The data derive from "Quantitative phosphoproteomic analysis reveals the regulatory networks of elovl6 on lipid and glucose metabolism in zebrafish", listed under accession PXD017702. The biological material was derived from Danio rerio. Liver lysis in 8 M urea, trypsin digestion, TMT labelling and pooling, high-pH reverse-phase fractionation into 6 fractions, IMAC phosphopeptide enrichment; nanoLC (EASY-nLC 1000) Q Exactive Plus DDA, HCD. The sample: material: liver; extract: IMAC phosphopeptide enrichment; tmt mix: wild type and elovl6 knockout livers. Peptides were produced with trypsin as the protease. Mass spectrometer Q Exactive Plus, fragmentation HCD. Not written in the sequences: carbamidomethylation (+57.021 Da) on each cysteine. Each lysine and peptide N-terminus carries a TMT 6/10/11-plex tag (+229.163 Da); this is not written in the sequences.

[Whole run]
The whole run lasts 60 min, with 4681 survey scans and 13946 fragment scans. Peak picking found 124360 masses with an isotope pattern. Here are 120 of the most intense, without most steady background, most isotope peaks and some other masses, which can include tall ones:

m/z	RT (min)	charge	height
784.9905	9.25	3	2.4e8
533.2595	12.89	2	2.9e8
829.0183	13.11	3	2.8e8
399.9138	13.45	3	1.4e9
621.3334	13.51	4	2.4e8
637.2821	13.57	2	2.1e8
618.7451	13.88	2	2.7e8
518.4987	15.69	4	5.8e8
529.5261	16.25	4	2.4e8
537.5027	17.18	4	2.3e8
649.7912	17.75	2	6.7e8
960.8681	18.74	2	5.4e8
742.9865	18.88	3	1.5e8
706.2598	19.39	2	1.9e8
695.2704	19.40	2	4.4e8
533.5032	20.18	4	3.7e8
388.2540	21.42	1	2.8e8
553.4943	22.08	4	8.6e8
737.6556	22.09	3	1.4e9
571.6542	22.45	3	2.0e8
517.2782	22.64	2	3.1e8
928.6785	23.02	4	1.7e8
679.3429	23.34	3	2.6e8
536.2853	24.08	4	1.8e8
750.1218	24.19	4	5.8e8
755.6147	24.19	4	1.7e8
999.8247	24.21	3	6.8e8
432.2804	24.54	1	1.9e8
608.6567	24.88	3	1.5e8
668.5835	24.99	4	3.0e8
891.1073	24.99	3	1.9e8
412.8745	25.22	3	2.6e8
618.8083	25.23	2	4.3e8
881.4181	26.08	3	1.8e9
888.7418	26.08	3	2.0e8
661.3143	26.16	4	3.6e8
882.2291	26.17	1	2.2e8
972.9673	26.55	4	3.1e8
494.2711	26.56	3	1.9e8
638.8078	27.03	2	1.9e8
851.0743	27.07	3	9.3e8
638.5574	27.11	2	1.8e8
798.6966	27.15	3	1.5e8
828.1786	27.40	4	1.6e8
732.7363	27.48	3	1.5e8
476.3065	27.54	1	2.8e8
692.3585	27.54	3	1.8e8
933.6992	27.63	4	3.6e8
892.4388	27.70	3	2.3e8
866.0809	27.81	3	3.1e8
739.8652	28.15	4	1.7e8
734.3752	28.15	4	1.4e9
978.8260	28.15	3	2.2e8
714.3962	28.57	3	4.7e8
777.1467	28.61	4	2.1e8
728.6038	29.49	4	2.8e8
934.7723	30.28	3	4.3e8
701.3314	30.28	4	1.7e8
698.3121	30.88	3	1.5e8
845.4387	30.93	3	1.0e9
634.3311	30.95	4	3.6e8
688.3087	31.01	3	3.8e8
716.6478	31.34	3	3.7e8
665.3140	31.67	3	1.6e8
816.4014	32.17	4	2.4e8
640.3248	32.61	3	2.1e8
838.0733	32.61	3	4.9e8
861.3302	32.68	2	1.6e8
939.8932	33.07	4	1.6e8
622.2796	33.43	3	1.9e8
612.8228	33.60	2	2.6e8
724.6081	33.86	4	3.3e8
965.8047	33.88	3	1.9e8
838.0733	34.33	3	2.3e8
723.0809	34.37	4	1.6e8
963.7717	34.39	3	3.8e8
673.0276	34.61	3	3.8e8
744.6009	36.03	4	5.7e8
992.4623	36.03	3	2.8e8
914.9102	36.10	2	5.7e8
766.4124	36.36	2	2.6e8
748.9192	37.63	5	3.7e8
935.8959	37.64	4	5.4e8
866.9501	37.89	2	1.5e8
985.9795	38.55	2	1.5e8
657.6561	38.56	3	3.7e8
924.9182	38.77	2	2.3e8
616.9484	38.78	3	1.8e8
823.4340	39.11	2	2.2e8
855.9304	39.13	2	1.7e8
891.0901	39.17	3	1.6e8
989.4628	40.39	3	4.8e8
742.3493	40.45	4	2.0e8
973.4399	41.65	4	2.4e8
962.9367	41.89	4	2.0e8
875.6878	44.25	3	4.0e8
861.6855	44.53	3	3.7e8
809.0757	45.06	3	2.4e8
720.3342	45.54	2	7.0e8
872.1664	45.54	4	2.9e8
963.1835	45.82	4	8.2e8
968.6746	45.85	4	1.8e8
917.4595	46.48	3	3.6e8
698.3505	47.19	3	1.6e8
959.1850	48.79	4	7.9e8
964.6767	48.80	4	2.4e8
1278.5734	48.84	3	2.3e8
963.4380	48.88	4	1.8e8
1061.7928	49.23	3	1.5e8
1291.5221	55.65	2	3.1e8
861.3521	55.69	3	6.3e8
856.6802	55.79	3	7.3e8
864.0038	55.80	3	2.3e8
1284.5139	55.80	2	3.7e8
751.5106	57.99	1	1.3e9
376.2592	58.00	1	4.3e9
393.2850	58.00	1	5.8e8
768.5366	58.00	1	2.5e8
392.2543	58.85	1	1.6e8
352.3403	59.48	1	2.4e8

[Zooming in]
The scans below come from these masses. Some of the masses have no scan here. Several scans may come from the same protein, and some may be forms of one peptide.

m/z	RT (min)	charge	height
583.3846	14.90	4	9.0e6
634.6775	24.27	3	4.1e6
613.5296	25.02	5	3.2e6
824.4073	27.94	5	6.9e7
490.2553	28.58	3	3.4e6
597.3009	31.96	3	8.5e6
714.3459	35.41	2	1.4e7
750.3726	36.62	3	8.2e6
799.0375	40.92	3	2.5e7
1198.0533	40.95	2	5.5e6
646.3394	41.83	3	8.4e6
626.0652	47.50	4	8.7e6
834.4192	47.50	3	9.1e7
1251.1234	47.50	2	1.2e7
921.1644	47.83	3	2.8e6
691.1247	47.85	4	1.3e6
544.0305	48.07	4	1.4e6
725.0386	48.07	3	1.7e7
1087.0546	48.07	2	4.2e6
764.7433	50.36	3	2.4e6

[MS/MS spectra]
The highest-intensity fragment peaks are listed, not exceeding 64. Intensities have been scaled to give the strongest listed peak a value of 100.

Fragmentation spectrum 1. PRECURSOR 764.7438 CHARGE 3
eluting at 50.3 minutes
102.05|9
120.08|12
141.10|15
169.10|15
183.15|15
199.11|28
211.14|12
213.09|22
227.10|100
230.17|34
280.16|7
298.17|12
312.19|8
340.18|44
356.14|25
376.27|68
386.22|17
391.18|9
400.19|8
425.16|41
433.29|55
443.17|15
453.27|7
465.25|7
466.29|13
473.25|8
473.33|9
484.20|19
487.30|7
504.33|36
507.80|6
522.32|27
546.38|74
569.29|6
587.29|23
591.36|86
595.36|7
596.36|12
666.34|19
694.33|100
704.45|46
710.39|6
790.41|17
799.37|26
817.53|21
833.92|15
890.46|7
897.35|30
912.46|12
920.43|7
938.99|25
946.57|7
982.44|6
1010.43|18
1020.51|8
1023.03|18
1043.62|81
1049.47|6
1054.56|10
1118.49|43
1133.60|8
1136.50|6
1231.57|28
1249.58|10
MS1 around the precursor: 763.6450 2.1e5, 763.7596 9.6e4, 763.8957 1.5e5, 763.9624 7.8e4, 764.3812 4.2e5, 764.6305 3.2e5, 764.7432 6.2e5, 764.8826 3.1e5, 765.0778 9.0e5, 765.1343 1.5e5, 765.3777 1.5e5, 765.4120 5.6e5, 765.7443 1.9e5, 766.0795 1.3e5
Assignments: 376.27 y1 +K; 504.33 y2 +Q; 591.36 y3 +S; 704.45 y4 +L; 817.53 y5 +I; 946.57 y6 +E; 1043.62 y7 +P; 522.32 y7 2+; 484.20 b2 +SS[Phospho]; 694.33 b4 +PI; 920.43 b6 +PE; 1049.47 b7 +E; 1136.50 b8 +S; 1249.58 b9 +I; 487.30 y2-NH3; 386.22 b2-H3PO4; 596.36 b4-H3PO4; 1118.49 b8-H2O; 1231.57 b9-H2O; 666.34 a4; 183.15 PI-CO internal; 199.11 PE-CO internal; 211.14 PI internal; 227.10 PE internal; 280.16 SIP-H2O internal; 298.17 SIP internal; 340.18 IPE internal; 356.14 PEE internal; 443.17 PEES internal; 453.27 IPEI internal; 102.05 Imm-E; 230.17 whole tag
Candidate sequences:
1. SS[Phospho]PIPEESIPEILSQK - very likely
2. S[Phospho]SPIPEESIPEILSQK - long shot
The fragments leave the site open.
Source protein: Metastasis-associated in colon cancer protein 1 isoform X1 (macc1, A0AB32T3T1)

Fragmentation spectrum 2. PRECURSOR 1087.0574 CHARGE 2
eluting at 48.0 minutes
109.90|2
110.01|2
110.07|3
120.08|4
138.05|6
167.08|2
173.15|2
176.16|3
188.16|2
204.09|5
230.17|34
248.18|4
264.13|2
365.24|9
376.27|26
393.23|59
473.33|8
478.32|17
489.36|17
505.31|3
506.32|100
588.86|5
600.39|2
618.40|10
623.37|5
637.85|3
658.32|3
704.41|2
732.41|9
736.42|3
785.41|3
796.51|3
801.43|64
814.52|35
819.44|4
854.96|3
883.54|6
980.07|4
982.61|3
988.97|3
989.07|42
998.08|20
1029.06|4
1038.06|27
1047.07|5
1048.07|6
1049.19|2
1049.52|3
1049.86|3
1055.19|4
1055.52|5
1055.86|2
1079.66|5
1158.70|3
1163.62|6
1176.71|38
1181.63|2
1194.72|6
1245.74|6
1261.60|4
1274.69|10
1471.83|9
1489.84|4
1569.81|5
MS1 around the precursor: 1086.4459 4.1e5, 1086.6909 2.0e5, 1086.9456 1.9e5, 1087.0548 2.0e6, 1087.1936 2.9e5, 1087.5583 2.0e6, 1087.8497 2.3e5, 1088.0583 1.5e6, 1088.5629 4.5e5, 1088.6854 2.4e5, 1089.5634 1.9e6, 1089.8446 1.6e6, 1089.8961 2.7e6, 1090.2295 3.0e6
Assignments: 376.27 y1 +K; 489.36 y2 +L; 618.40 y3 +E; 814.52 y5 +PV; 1274.69 y9; 637.85 y9 2+; 393.23 b1 +Y; 506.32 b2 +I; 732.41 b4 +PE; 600.39 y3-H2O; 796.51 y5-H2O; 883.54 y6-H3PO4; 982.61 y7-H3PO4; 1079.66 y8-H3PO4; 1176.71 y9-H3PO4; 588.86 y9-H3PO4 2+; 1569.81 y12-H3PO4; 785.41 y12-H3PO4 2+; 801.43 b5-H3PO4; 1261.60 b9-H3PO4; 365.24 a1; 478.32 a2; 704.41 a4; 1038.06 prec-H3PO4 2+; 230.17 whole tag
Candidate sequences:
1. YIPES[Phospho]PPVS[Phospho]PVELK - near certain
Source protein: cyclin-dependent kinase (cdk11b, A0A8M3BC62)

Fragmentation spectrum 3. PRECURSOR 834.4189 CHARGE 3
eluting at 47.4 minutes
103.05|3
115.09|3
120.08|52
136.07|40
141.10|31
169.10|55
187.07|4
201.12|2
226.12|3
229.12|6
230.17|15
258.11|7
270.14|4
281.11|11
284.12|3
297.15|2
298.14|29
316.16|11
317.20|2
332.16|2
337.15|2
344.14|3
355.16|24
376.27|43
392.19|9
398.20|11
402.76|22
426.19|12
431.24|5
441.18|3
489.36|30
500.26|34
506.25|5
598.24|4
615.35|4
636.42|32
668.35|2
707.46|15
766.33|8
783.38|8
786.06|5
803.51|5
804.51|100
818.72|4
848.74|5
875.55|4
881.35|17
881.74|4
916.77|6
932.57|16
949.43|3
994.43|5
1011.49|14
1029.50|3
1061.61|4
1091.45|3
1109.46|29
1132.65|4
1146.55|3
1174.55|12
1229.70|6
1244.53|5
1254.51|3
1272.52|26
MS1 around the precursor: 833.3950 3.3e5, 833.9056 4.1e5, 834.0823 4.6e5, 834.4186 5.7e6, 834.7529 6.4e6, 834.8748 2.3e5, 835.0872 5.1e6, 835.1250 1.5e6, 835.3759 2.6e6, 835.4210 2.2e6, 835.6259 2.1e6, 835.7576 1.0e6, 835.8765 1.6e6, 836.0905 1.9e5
Assignments: 376.27 y1 +K; 489.36 y2 +L; 636.42 y3 +F; 707.46 y4 +A; 804.51 y5 +P; 402.76 y5 2+; 875.55 y6 +A; 932.57 y7 +G; 1061.61 y8 +E; 1132.65 y9 +A; 1229.70 y10 +P; 615.35 y10 2+; 317.20 b1 +S; 431.24 b2 +N; 598.24 b3 +S[Phospho]; 766.33 b5 +PA; 881.35 b6 +D; 994.43 b7 +L; 1109.46 b8 +D; 1272.52 b9 +Y; 500.26 b3-H3PO4; 668.35 b5-H3PO4; 783.38 b6-H3PO4; 1011.49 b8-H3PO4; 1091.45 b8-H2O; 1174.55 b9-H3PO4; 1254.51 b9-H2O; 1244.53 a9; 141.10 PA-CO internal; 169.10 PA internal; 187.07 AD internal; 201.12 DL-CO internal; 226.12 GAP internal; 229.12 DL internal; 258.11 AEG internal; 284.12 PAD internal; 297.15 GAPA internal; 298.14 PAE internal; 316.16 PAF internal; 332.16 YPA internal; 344.14 DLD internal; 355.16 PAEG internal; 426.19 PAEGA internal; 120.08 Imm-F; 136.07 Imm-Y; 230.17 whole tag
Candidate sequences:
1. SNS[Phospho]PADLDYPAEGAPAFLK - near certain
Source protein: Ral GTPase-activating protein catalytic subunit alpha 2 (ralgapa2, A0A2R8QI48)

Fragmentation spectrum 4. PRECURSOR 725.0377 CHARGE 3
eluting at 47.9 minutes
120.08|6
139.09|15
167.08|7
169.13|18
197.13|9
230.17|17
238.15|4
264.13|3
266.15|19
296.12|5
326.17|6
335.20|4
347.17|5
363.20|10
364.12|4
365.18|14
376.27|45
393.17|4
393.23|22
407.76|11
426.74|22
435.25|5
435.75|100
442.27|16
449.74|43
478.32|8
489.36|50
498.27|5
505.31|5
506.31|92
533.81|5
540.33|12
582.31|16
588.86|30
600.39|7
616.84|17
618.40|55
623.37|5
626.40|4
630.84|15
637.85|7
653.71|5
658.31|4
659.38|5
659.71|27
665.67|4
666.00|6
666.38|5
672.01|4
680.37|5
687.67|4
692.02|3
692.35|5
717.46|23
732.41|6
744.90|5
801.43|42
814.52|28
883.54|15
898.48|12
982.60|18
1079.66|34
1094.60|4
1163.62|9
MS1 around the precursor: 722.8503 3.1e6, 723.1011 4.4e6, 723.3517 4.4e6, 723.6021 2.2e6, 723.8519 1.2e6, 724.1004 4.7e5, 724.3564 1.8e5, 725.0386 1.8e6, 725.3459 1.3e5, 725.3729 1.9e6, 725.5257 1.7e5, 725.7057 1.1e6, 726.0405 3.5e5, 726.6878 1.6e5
Same neutral mass as scan 2, in a different charge state and at about the same time. Recurring here: that scan's b1, b2, b4, y1, y2, y3, y5 and y9 2+.
Assignments: 376.27 y1 +K; 489.36 y2 +L; 618.40 y3 +E; 717.46 y4 +V; 814.52 y5 +P; 407.76 y5 2+; 637.85 y9 2+; 393.23 b1 +Y; 506.31 b2 +I; 732.41 b4 +PE; 600.39 y3-H2O; 883.54 y6-H3PO4; 442.27 y6-H3PO4 2+; 982.60 y7-H3PO4; 1079.66 y8-H3PO4; 540.33 y8-H3PO4 2+; 588.86 y9-H3PO4 2+; 801.43 b5-H3PO4; 898.48 b6-H3PO4; 1094.60 b8-H3PO4; 478.32 a2; 169.13 PV-CO internal; 197.13 PV internal; 326.17 PVE internal; 364.12 PVS[Phospho] internal; 230.17 whole tag
Candidate sequences:
1. YIPES[Phospho]PPVS[Phospho]PVELK - near certain
Source protein: cyclin-dependent kinase (cdk11b, A0A8M3BC62)

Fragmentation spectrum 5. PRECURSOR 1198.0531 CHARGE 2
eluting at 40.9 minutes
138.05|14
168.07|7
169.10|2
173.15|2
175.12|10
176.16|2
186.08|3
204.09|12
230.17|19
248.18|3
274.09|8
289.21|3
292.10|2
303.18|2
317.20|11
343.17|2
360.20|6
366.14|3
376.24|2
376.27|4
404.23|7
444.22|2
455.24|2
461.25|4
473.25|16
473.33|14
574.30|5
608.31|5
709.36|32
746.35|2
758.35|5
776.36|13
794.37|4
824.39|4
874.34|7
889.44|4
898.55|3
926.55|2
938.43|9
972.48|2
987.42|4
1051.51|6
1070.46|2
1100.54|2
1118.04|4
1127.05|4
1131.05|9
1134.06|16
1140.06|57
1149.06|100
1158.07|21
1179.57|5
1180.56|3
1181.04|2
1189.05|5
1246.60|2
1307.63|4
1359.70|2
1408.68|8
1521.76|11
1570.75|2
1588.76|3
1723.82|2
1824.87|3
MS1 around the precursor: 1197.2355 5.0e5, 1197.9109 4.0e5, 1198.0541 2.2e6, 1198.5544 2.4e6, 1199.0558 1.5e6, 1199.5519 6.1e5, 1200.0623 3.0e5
Assignments: 175.12 y1 +R; 303.18 y2 +Q; 360.20 y3 +G; 461.25 y4 +T; 608.31 y5 +F; 709.36 y6 +T; 824.39 y7 +D; 938.43 y8 +N; 1051.51 y9 +I; 1179.57 y10 +Q; 1307.63 y11 +Q; 1408.68 y12 +T; 1521.76 y13 +I; 1723.82 y15 +SD; 1824.87 y16 +T; 317.20 b1 +S; 404.23 b2 +S; 874.34 b6; 987.42 b7 +I; 343.17 y3-NH3; 444.22 y4-NH3; 473.25 b3-H3PO4; 574.30 b4-H3PO4; 776.36 b6-H3PO4; 889.44 b7-H3PO4; 1070.46 b8-H2O; 1246.60 b10-H3PO4; 1359.70 b11-H3PO4; 1588.76 b13-H3PO4; 289.21 a1; 376.24 a2; 1149.06 prec-H3PO4 2+; 1189.05 prec-H2O 2+; 230.17 whole tag
Candidate sequences:
1. SSS[Phospho]TSDITQQINDTFTGQR - very likely
Source protein: Ral GTPase-activating protein catalytic subunit alpha 2 (ralgapa2, A0A2R8QI48)

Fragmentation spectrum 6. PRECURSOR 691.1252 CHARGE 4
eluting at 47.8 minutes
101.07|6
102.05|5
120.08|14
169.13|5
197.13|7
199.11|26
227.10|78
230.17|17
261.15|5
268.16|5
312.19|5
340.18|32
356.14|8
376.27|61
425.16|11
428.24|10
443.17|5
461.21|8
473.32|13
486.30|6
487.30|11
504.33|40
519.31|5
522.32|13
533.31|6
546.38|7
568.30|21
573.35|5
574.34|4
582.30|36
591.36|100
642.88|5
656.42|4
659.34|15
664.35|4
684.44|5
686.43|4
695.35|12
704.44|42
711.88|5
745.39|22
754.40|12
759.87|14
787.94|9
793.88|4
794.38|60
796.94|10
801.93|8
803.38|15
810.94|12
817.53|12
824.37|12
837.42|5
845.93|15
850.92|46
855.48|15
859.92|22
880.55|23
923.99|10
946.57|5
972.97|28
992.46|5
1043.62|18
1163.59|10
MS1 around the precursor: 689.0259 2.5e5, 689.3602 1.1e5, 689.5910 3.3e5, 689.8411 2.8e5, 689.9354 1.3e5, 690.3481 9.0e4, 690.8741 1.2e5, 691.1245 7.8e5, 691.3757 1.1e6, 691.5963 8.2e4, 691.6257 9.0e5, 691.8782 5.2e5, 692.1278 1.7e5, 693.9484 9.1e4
Compared with scan 1, this peptide measures about 469.26 Da heavier. Recurring here: scan 1's y1, y2, y3, y4, y5, y6, y7 and y7 2+. Shifted by that mass: scan 1's b4 to 1163.59 (b8 here).
Assignments: 376.27 y1 +K; 504.33 y2 +Q; 591.36 y3 +S; 704.44 y4 +L; 817.53 y5 +I; 946.57 y6 +E; 1043.62 y7 +P; 522.32 y7 2+; 1163.59 b8; 582.30 b8 2+; 695.35 b10 2+ +PE; 759.87 b11 2+ +E; 803.38 b12 2+ +S; 859.92 b13 2+ +I; 972.97 b15 2+ +PE; 487.30 y2-NH3; 573.35 y3-H2O; 574.34 y3-NH3; 686.43 y4-H2O; 855.48 b6-H3PO4; 428.24 b6-H3PO4 2+; 533.31 b8-H3PO4 2+; 754.40 b12-H3PO4 2+; 794.38 b12-H2O 2+; 810.94 b13-H3PO4 2+; 850.92 b13-H2O 2+; 923.99 b15-H3PO4 2+; 199.11 PE-CO internal; 227.10 PE internal; 340.18 IPE internal; 356.14 PEE internal; 443.17 PEES internal; 101.07 Imm-Q; 102.05 Imm-E; 230.17 whole tag
Candidate sequences:
1. EAIRSS[Phospho]PIPEESIPEILSQK - likely
2. EAIRS[Phospho]SPIPEESIPEILSQK - long shot
The fragments leave the site open.
Source protein: Metastasis-associated in colon cancer protein 1 isoform X1 (macc1, A0AB32T3T1)

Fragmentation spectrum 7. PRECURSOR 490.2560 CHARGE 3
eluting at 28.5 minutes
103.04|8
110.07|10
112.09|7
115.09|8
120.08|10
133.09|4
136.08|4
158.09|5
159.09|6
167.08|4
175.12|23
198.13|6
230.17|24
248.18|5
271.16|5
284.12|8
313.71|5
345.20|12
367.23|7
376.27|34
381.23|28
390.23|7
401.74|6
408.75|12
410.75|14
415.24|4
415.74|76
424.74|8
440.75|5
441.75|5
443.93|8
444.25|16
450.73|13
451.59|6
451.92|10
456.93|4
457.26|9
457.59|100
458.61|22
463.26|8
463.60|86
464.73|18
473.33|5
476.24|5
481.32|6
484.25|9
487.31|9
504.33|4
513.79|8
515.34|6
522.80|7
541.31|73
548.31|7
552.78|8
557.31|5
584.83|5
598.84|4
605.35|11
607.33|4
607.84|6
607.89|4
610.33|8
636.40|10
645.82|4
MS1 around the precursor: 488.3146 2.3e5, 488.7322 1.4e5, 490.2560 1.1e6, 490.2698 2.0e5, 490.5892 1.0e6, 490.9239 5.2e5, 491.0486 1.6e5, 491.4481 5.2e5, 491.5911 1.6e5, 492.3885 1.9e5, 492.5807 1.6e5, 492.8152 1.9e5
Assignments: 175.12 y1 +R; 444.25 y4 +PAT; 541.31 y5 +P; 271.16 y5 2+; 345.20 b1 +D; 605.35 b3 +LF; 381.23 b4 2+ +R; 464.73 b5 2+ +S[Phospho]; 158.09 y1-NH3; 610.33 y6-H3PO4; 513.79 y9-H3PO4 2+; 415.74 b5-H3PO4 2+; 552.78 b7-H2O 2+; 548.31 b8-H3PO4 2+; 598.84 b9-H3PO4 2+; 457.59 prec-H3PO4 3+; 484.25 prec-H2O 3+; 112.09 Imm-R-NH3; 120.08 Imm-F; 230.17 whole tag
Candidate sequences:
1. DLFRS[Phospho]PPATR - near certain
Source protein: Protein O-GlcNAcase (ogal, A0AC58GU75)

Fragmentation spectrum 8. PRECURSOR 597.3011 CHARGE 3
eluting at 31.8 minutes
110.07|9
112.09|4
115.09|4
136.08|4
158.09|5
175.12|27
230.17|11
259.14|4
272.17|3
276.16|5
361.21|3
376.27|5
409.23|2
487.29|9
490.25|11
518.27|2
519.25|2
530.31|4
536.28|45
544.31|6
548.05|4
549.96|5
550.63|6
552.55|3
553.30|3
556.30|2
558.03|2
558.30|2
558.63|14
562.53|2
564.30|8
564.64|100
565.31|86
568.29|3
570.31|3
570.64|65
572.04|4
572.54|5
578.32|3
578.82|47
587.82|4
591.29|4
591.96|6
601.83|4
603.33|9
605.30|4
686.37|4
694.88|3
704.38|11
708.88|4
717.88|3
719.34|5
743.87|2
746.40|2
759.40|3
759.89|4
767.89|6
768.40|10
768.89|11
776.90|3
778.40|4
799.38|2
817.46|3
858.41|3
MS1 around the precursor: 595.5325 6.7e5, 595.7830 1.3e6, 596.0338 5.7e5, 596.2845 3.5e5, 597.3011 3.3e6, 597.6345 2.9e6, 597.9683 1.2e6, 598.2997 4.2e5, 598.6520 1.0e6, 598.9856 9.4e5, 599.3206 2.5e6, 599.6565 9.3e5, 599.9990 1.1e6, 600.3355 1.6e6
Assignments: 175.12 y1 +R; 276.16 y2 +T; 536.28 y4 +PY; 361.21 b1 +M; 490.25 b2 +E; 603.33 b3 +I; 704.38 b4 +T; 817.46 b5 +I; 487.29 b6 2+ +R; 544.31 b7 2+ +N; 158.09 y1-NH3; 259.14 y2-NH3; 518.27 y4-H2O; 519.25 y4-NH3; 605.30 y5-H3PO4; 719.34 y6-H3PO4; 601.83 y10-H3PO4 2+; 686.37 b4-H2O; 578.82 b8-H3PO4 2+; 708.88 b10-H3PO4 2+; 759.40 b11-H3PO4 2+; 799.38 b11-H2O 2+; 564.64 prec-H3PO4 3+; 591.29 prec-H2O 3+; 112.09 Imm-R-NH3; 136.08 Imm-Y; 230.17 whole tag; 759.89 b11-H3PO4 2+ M+1
Candidate sequences:
1. MEITIRNS[Phospho]PYTR - near certain
Source protein: cyclin-dependent kinase (cdk11b, A0A8M3BC62)

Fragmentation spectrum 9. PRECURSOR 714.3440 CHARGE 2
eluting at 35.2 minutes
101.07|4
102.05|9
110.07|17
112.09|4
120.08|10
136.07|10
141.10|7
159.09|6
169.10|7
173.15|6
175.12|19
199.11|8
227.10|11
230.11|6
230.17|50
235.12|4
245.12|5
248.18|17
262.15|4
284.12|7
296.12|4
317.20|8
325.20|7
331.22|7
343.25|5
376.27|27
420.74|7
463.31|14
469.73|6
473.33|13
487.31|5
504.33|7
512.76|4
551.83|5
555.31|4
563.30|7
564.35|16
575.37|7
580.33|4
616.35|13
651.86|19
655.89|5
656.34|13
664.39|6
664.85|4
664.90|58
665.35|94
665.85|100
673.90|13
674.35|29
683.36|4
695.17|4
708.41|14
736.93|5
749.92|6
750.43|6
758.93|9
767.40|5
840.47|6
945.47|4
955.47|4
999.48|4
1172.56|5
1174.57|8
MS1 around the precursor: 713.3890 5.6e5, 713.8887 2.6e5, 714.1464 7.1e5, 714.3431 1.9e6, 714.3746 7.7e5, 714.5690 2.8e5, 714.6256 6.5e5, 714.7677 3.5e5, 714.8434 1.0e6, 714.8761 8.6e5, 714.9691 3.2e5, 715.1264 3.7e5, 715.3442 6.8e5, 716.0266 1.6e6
Assignments: 175.12 y1 +R; 262.15 y2 +S; 767.40 y7; 331.22 b1 +T; 245.12 y2-NH3; 999.48 y9-H3PO4; 563.30 b3-H3PO4; 955.47 b7-H3PO4; 665.35 prec-H3PO4 2+; 112.09 Imm-R-NH3; 120.08 Imm-F; 136.07 Imm-Y; 230.17 whole tag; 665.85 prec-H3PO4 2+ M+1
Candidate sequences:
1. TYS[Phospho]FSSAISR - very likely
Source protein: Ral GTPase-activating protein catalytic subunit alpha 2 (ralgapa2, A0A2R8QI48)

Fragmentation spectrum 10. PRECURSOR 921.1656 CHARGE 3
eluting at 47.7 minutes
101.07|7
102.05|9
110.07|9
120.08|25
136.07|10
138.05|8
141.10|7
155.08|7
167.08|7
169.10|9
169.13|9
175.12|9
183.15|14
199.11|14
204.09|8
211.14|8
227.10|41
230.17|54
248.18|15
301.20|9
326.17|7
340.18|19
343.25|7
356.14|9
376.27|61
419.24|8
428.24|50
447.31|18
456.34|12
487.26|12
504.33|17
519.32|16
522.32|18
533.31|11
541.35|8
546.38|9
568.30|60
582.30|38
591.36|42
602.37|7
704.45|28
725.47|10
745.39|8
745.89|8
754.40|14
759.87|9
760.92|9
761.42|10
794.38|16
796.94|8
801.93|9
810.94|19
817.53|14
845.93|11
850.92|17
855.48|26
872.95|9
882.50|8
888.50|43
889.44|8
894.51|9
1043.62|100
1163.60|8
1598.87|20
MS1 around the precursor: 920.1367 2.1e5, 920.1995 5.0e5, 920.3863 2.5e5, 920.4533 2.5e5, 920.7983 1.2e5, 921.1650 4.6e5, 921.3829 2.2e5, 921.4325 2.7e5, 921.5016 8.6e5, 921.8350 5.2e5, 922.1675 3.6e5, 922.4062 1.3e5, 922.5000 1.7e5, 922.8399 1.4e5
Compared with scan 1, this peptide measures about 469.27 Da heavier. Shared peaks include scan 1's y1, y2, y3, y4, y5, y7 and y7 2+. Moved by the same mass: that scan's b4 to 1163.60 (b8 here).
Assignments: 376.27 y1 +K; 504.33 y2 +Q; 591.36 y3 +S; 704.45 y4 +L; 817.53 y5 +I; 1043.62 y7 +PE; 522.32 y7 2+; 1598.87 y12; 1163.60 b8; 582.30 b8 2+; 759.87 b11 2+ +PEE; 855.48 b6-H3PO4; 428.24 b6-H3PO4 2+; 533.31 b8-H3PO4 2+; 754.40 b12-H3PO4 2+; 794.38 b12-H2O 2+; 810.94 b13-H3PO4 2+; 850.92 b13-H2O 2+; 888.50 prec-H3PO4 3+; 183.15 PI-CO internal; 199.11 PE-CO internal; 211.14 PI internal; 227.10 PE internal; 340.18 IPE internal; 356.14 PEE internal; 101.07 Imm-Q; 102.05 Imm-E; 230.17 whole tag
Candidate sequences:
1. EAIRSS[Phospho]PIPEESIPEILSQK - likely
2. EAIRS[Phospho]SPIPEESIPEILSQK - long shot
The fragments leave the site open.
Source protein: Metastasis-associated in colon cancer protein 1 isoform X1 (macc1, A0AB32T3T1)

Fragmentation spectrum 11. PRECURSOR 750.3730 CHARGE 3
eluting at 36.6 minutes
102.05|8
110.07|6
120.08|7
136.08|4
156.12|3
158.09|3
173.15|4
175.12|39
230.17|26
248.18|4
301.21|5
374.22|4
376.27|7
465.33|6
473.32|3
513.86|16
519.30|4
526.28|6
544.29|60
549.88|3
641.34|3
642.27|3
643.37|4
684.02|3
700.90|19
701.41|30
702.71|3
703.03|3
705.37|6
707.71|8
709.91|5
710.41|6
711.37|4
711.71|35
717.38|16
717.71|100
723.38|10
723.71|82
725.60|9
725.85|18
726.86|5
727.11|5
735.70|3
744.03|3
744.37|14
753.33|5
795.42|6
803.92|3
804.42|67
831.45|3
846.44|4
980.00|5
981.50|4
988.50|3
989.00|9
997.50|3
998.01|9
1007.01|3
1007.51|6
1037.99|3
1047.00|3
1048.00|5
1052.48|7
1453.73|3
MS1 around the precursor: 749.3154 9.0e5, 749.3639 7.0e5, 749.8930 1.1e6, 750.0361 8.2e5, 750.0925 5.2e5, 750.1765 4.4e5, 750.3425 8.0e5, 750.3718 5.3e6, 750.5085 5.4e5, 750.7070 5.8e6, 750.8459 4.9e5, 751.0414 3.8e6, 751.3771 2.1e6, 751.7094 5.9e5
Assignments: 175.12 y1 +R; 753.33 y6; 1052.48 y9 +GIE; 705.37 y10 2+ +K; 804.42 y12 2+ +PT; 374.22 b2 +GS; 642.27 b4 +ST[Phospho]; 1037.99 b15 2+; 158.09 y1-NH3; 795.42 y12-H2O 2+; 544.29 b4-H3PO4; 641.34 b5-H3PO4; 989.00 b15-H3PO4 2+; 717.71 prec-H3PO4 3+; 744.37 prec-H2O 3+; 102.05 Imm-E; 120.08 Imm-F; 230.17 whole tag
Candidate sequences:
1. GSST[Phospho]PTKGIENMAFDR - likely
2. GSS[Phospho]TPTKGIENMAFDR - long shot
The fragments leave the site open.
Source protein: C-Jun-amino-terminal kinase-interacting protein 4 isoform X1 (spag9b, A0AC58GWH5)

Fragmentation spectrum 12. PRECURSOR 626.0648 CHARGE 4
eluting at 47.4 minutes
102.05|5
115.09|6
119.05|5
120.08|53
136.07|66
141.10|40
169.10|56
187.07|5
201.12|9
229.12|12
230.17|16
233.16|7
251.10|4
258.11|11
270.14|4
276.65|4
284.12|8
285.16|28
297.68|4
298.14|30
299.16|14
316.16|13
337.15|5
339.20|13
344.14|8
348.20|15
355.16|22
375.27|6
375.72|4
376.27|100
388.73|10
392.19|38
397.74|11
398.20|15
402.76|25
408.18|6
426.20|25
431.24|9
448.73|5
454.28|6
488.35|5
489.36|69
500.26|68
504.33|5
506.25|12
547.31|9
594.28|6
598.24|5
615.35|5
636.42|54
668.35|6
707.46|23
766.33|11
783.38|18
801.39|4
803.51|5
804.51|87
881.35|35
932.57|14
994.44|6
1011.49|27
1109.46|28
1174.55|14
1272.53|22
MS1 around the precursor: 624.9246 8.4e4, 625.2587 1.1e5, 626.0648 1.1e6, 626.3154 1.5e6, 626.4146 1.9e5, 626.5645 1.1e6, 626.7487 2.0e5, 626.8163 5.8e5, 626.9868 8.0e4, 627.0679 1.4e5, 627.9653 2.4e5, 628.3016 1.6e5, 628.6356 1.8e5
Same neutral mass as scan 3, in a different charge state and at about the same time. Shared peaks include scan 3's y1, y2, y3, y4, y5, y5 2+, y7 and y10 2+.
Assignments: 376.27 y1 +K; 489.36 y2 +L; 636.42 y3 +F; 707.46 y4 +A; 804.51 y5 +P; 402.76 y5 2+; 932.57 y7 +GA; 615.35 y10 2+ +PAE; 431.24 b2 +SN; 598.24 b3 +S[Phospho]; 766.33 b5 +PA; 881.35 b6 +D; 994.44 b7 +L; 1109.46 b8 +D; 1272.53 b9 +Y; 500.26 b3-H3PO4; 668.35 b5-H3PO4; 783.38 b6-H3PO4; 1011.49 b8-H3PO4; 1174.55 b9-H3PO4; 141.10 PA-CO internal; 169.10 PA internal; 187.07 AD internal; 201.12 DL-CO internal; 229.12 DL internal; 258.11 AEG internal; 284.12 PAD internal; 298.14 PAE internal; 316.16 PAF internal; 344.14 DLD internal; 355.16 PAEG internal; 426.20 PAEGA internal; 102.05 Imm-E; 120.08 Imm-F; 136.07 Imm-Y; 230.17 whole tag
Candidate sequences:
1. SNS[Phospho]PADLDYPAEGAPAFLK - very likely
Source protein: Ral GTPase-activating protein catalytic subunit alpha 2 (ralgapa2, A0A2R8QI48)

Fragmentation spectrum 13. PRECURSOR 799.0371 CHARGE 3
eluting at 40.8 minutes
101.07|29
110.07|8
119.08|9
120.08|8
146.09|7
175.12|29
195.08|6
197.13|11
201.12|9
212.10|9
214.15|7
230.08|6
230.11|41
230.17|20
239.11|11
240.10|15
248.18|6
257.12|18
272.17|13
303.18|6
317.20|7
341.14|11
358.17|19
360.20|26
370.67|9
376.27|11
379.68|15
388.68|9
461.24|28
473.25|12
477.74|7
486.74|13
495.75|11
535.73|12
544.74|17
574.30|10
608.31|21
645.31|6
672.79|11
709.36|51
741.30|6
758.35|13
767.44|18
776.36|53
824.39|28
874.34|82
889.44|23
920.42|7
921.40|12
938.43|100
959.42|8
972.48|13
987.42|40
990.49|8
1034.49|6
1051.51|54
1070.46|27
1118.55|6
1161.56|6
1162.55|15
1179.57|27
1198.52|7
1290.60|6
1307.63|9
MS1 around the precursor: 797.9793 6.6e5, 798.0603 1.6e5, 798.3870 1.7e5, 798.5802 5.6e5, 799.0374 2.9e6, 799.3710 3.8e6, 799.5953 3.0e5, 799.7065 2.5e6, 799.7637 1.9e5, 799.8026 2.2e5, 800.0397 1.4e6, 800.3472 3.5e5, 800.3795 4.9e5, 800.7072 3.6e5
Assignments: 175.12 y1 +R; 303.18 y2 +Q; 360.20 y3 +G; 461.24 y4 +T; 608.31 y5 +F; 709.36 y6 +T; 824.39 y7 +D; 938.43 y8 +N; 1051.51 y9 +I; 1179.57 y10 +Q; 1307.63 y11 +Q; 317.20 b1 +S; 874.34 b6; 987.42 b7 +I; 920.42 y8-H2O; 921.40 y8-NH3; 1034.49 y9-NH3; 1161.56 y10-H2O; 1162.55 y10-NH3; 1290.60 y11-NH3; 645.31 y11-H2O 2+; 473.25 b3-H3PO4; 574.30 b4-H3PO4; 741.30 b5-H2O; 776.36 b6-H3PO4; 889.44 b7-H3PO4; 990.49 b8-H3PO4; 1070.46 b8-H2O; 1118.55 b9-H3PO4; 1198.52 b9-H2O; 959.42 a7; 212.10 TQ-H2O internal; 230.08 ND internal; 230.11 TQ internal; 257.12 QQ internal; 358.17 TQQ internal; 101.07 Imm-Q; 120.08 Imm-F; 230.17 whole tag
Candidate sequences:
1. SS[Phospho]STSDITQQINDTFTGQR - toss-up
2. SSS[Phospho]TSDITQQINDTFTGQR - toss-up
3. SSSTS[Phospho]DITQQINDTFTGQR - long shot
The fragments leave the site open.
Source protein: Ral GTPase-activating protein catalytic subunit alpha 2 (ralgapa2, A0A2R8QI48)

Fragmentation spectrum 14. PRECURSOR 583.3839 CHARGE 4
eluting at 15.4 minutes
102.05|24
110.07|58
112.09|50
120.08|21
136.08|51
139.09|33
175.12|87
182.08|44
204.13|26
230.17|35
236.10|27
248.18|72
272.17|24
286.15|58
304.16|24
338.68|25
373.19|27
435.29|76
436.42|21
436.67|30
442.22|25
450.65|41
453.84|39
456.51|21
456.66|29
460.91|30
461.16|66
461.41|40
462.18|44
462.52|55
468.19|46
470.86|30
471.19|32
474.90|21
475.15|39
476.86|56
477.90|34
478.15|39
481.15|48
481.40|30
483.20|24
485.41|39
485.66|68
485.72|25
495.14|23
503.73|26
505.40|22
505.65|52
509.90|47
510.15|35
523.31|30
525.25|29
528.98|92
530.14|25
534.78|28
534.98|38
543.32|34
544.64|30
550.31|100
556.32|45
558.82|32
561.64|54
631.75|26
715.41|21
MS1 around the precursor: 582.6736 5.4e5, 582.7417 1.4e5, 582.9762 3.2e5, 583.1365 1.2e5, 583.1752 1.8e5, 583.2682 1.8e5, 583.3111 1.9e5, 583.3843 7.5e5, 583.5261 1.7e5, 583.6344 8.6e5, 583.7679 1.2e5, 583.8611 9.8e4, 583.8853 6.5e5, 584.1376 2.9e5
Assignments: no ion series assigned
Candidate sequences: none found

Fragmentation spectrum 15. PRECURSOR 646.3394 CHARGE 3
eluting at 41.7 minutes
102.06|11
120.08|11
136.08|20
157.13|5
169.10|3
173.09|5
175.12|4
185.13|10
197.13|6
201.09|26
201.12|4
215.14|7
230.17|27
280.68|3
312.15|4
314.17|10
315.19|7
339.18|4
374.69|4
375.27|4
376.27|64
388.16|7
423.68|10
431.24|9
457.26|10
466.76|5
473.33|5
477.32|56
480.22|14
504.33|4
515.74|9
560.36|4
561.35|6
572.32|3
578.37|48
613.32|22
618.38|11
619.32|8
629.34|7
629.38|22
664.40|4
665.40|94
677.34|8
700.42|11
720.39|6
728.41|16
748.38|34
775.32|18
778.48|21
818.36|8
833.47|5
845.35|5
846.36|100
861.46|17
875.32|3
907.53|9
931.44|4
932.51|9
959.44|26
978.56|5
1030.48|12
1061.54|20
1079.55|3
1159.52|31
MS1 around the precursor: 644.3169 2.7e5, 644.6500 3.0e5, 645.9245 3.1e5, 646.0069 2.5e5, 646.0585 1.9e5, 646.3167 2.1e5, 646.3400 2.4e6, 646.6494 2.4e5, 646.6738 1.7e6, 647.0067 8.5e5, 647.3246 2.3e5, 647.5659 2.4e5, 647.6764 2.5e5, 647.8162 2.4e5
Assignments: 376.27 y1 +K; 477.32 y2 +T; 578.37 y3 +T; 665.40 y4 +S; 778.48 y5 +I; 907.53 y6 +E; 978.56 y7 +A; 775.32 b5; 846.36 b6 +A; 959.44 b7 +L; 1030.48 b8 +A; 1159.52 b9 +E; 560.36 y3-H2O; 280.68 y3-H2O 2+; 457.26 b3-H3PO4; 677.34 b5-H3PO4; 748.38 b6-H3PO4; 861.46 b7-H3PO4; 932.51 b8-H3PO4; 1061.54 b9-H3PO4; 818.36 a6; 931.44 a7; 157.13 AL-CO internal; 173.09 AE-CO internal; 185.13 AL internal; 201.09 AE internal; 201.12 IS internal; 314.17 LAE internal; 102.06 Imm-E; 136.08 Imm-Y; 230.17 whole tag
Candidate sequences:
1. TGS[Phospho]YGALAEISTTK - toss-up
2. T[Phospho]GSYGALAEISTTK - toss-up
The fragments leave the site open.
Source protein: Protein phosphatase 1 regulatory subunit 12A (ppp1r12a, Q6DRG7)

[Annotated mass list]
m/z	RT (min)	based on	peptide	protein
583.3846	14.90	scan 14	unlabelled	-
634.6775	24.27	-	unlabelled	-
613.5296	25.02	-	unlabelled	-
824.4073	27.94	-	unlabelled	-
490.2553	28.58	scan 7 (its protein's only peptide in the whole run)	DLFRS[Phospho]PPATR	ogal (rests on one peptide)
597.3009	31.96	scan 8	MEITIRNS[Phospho]PYTR	cdk11b
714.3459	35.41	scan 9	TYS[Phospho]FSSAISR	ralgapa2
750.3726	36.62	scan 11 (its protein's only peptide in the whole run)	GSST[Phospho]PTKGIENMAFDR (site uncertain)	spag9b (rests on one peptide)
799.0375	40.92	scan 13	SS[Phospho]STSDITQQINDTFTGQR (site uncertain)	ralgapa2
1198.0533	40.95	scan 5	SSS[Phospho]TSDITQQINDTFTGQR	ralgapa2
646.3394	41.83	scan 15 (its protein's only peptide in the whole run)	TGS[Phospho]YGALAEISTTK (site uncertain)	ppp1r12a (rests on one peptide)
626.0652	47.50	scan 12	SNS[Phospho]PADLDYPAEGAPAFLK	ralgapa2
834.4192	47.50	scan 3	SNS[Phospho]PADLDYPAEGAPAFLK	ralgapa2
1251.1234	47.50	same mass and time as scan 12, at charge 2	SNS[Phospho]PADLDYPAEGAPAFLK	ralgapa2
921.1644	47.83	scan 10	EAIRSS[Phospho]PIPEESIPEILSQK (site uncertain)	macc1
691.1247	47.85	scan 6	EAIRSS[Phospho]PIPEESIPEILSQK (site uncertain)	macc1
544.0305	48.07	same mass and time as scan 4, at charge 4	YIPES[Phospho]PPVS[Phospho]PVELK	cdk11b
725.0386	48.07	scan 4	YIPES[Phospho]PPVS[Phospho]PVELK	cdk11b
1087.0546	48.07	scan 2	YIPES[Phospho]PPVS[Phospho]PVELK	cdk11b
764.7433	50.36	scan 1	SS[Phospho]PIPEESIPEILSQK (site uncertain)	macc1

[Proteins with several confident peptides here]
- Scans 1, 6 and 10: 2 peptides of Metastasis-associated in colon cancer protein 1 isoform X1 (macc1, A0AB32T3T1). These scans cover residues 527-546 of its 857 residues.
- Scans 2, 4 and 8: 2 peptides of cyclin-dependent kinase (cdk11b, A0A8M3BC62). These scans cover residues 58-69 and 418-431 of its 807 residues.
- Scans 3, 5, 9, 12 and 13: 3 peptides of Ral GTPase-activating protein catalytic subunit alpha 2 (ralgapa2, A0A2R8QI48). These scans cover residues 487-496, 808-826 and 859-877 of its 2015 residues.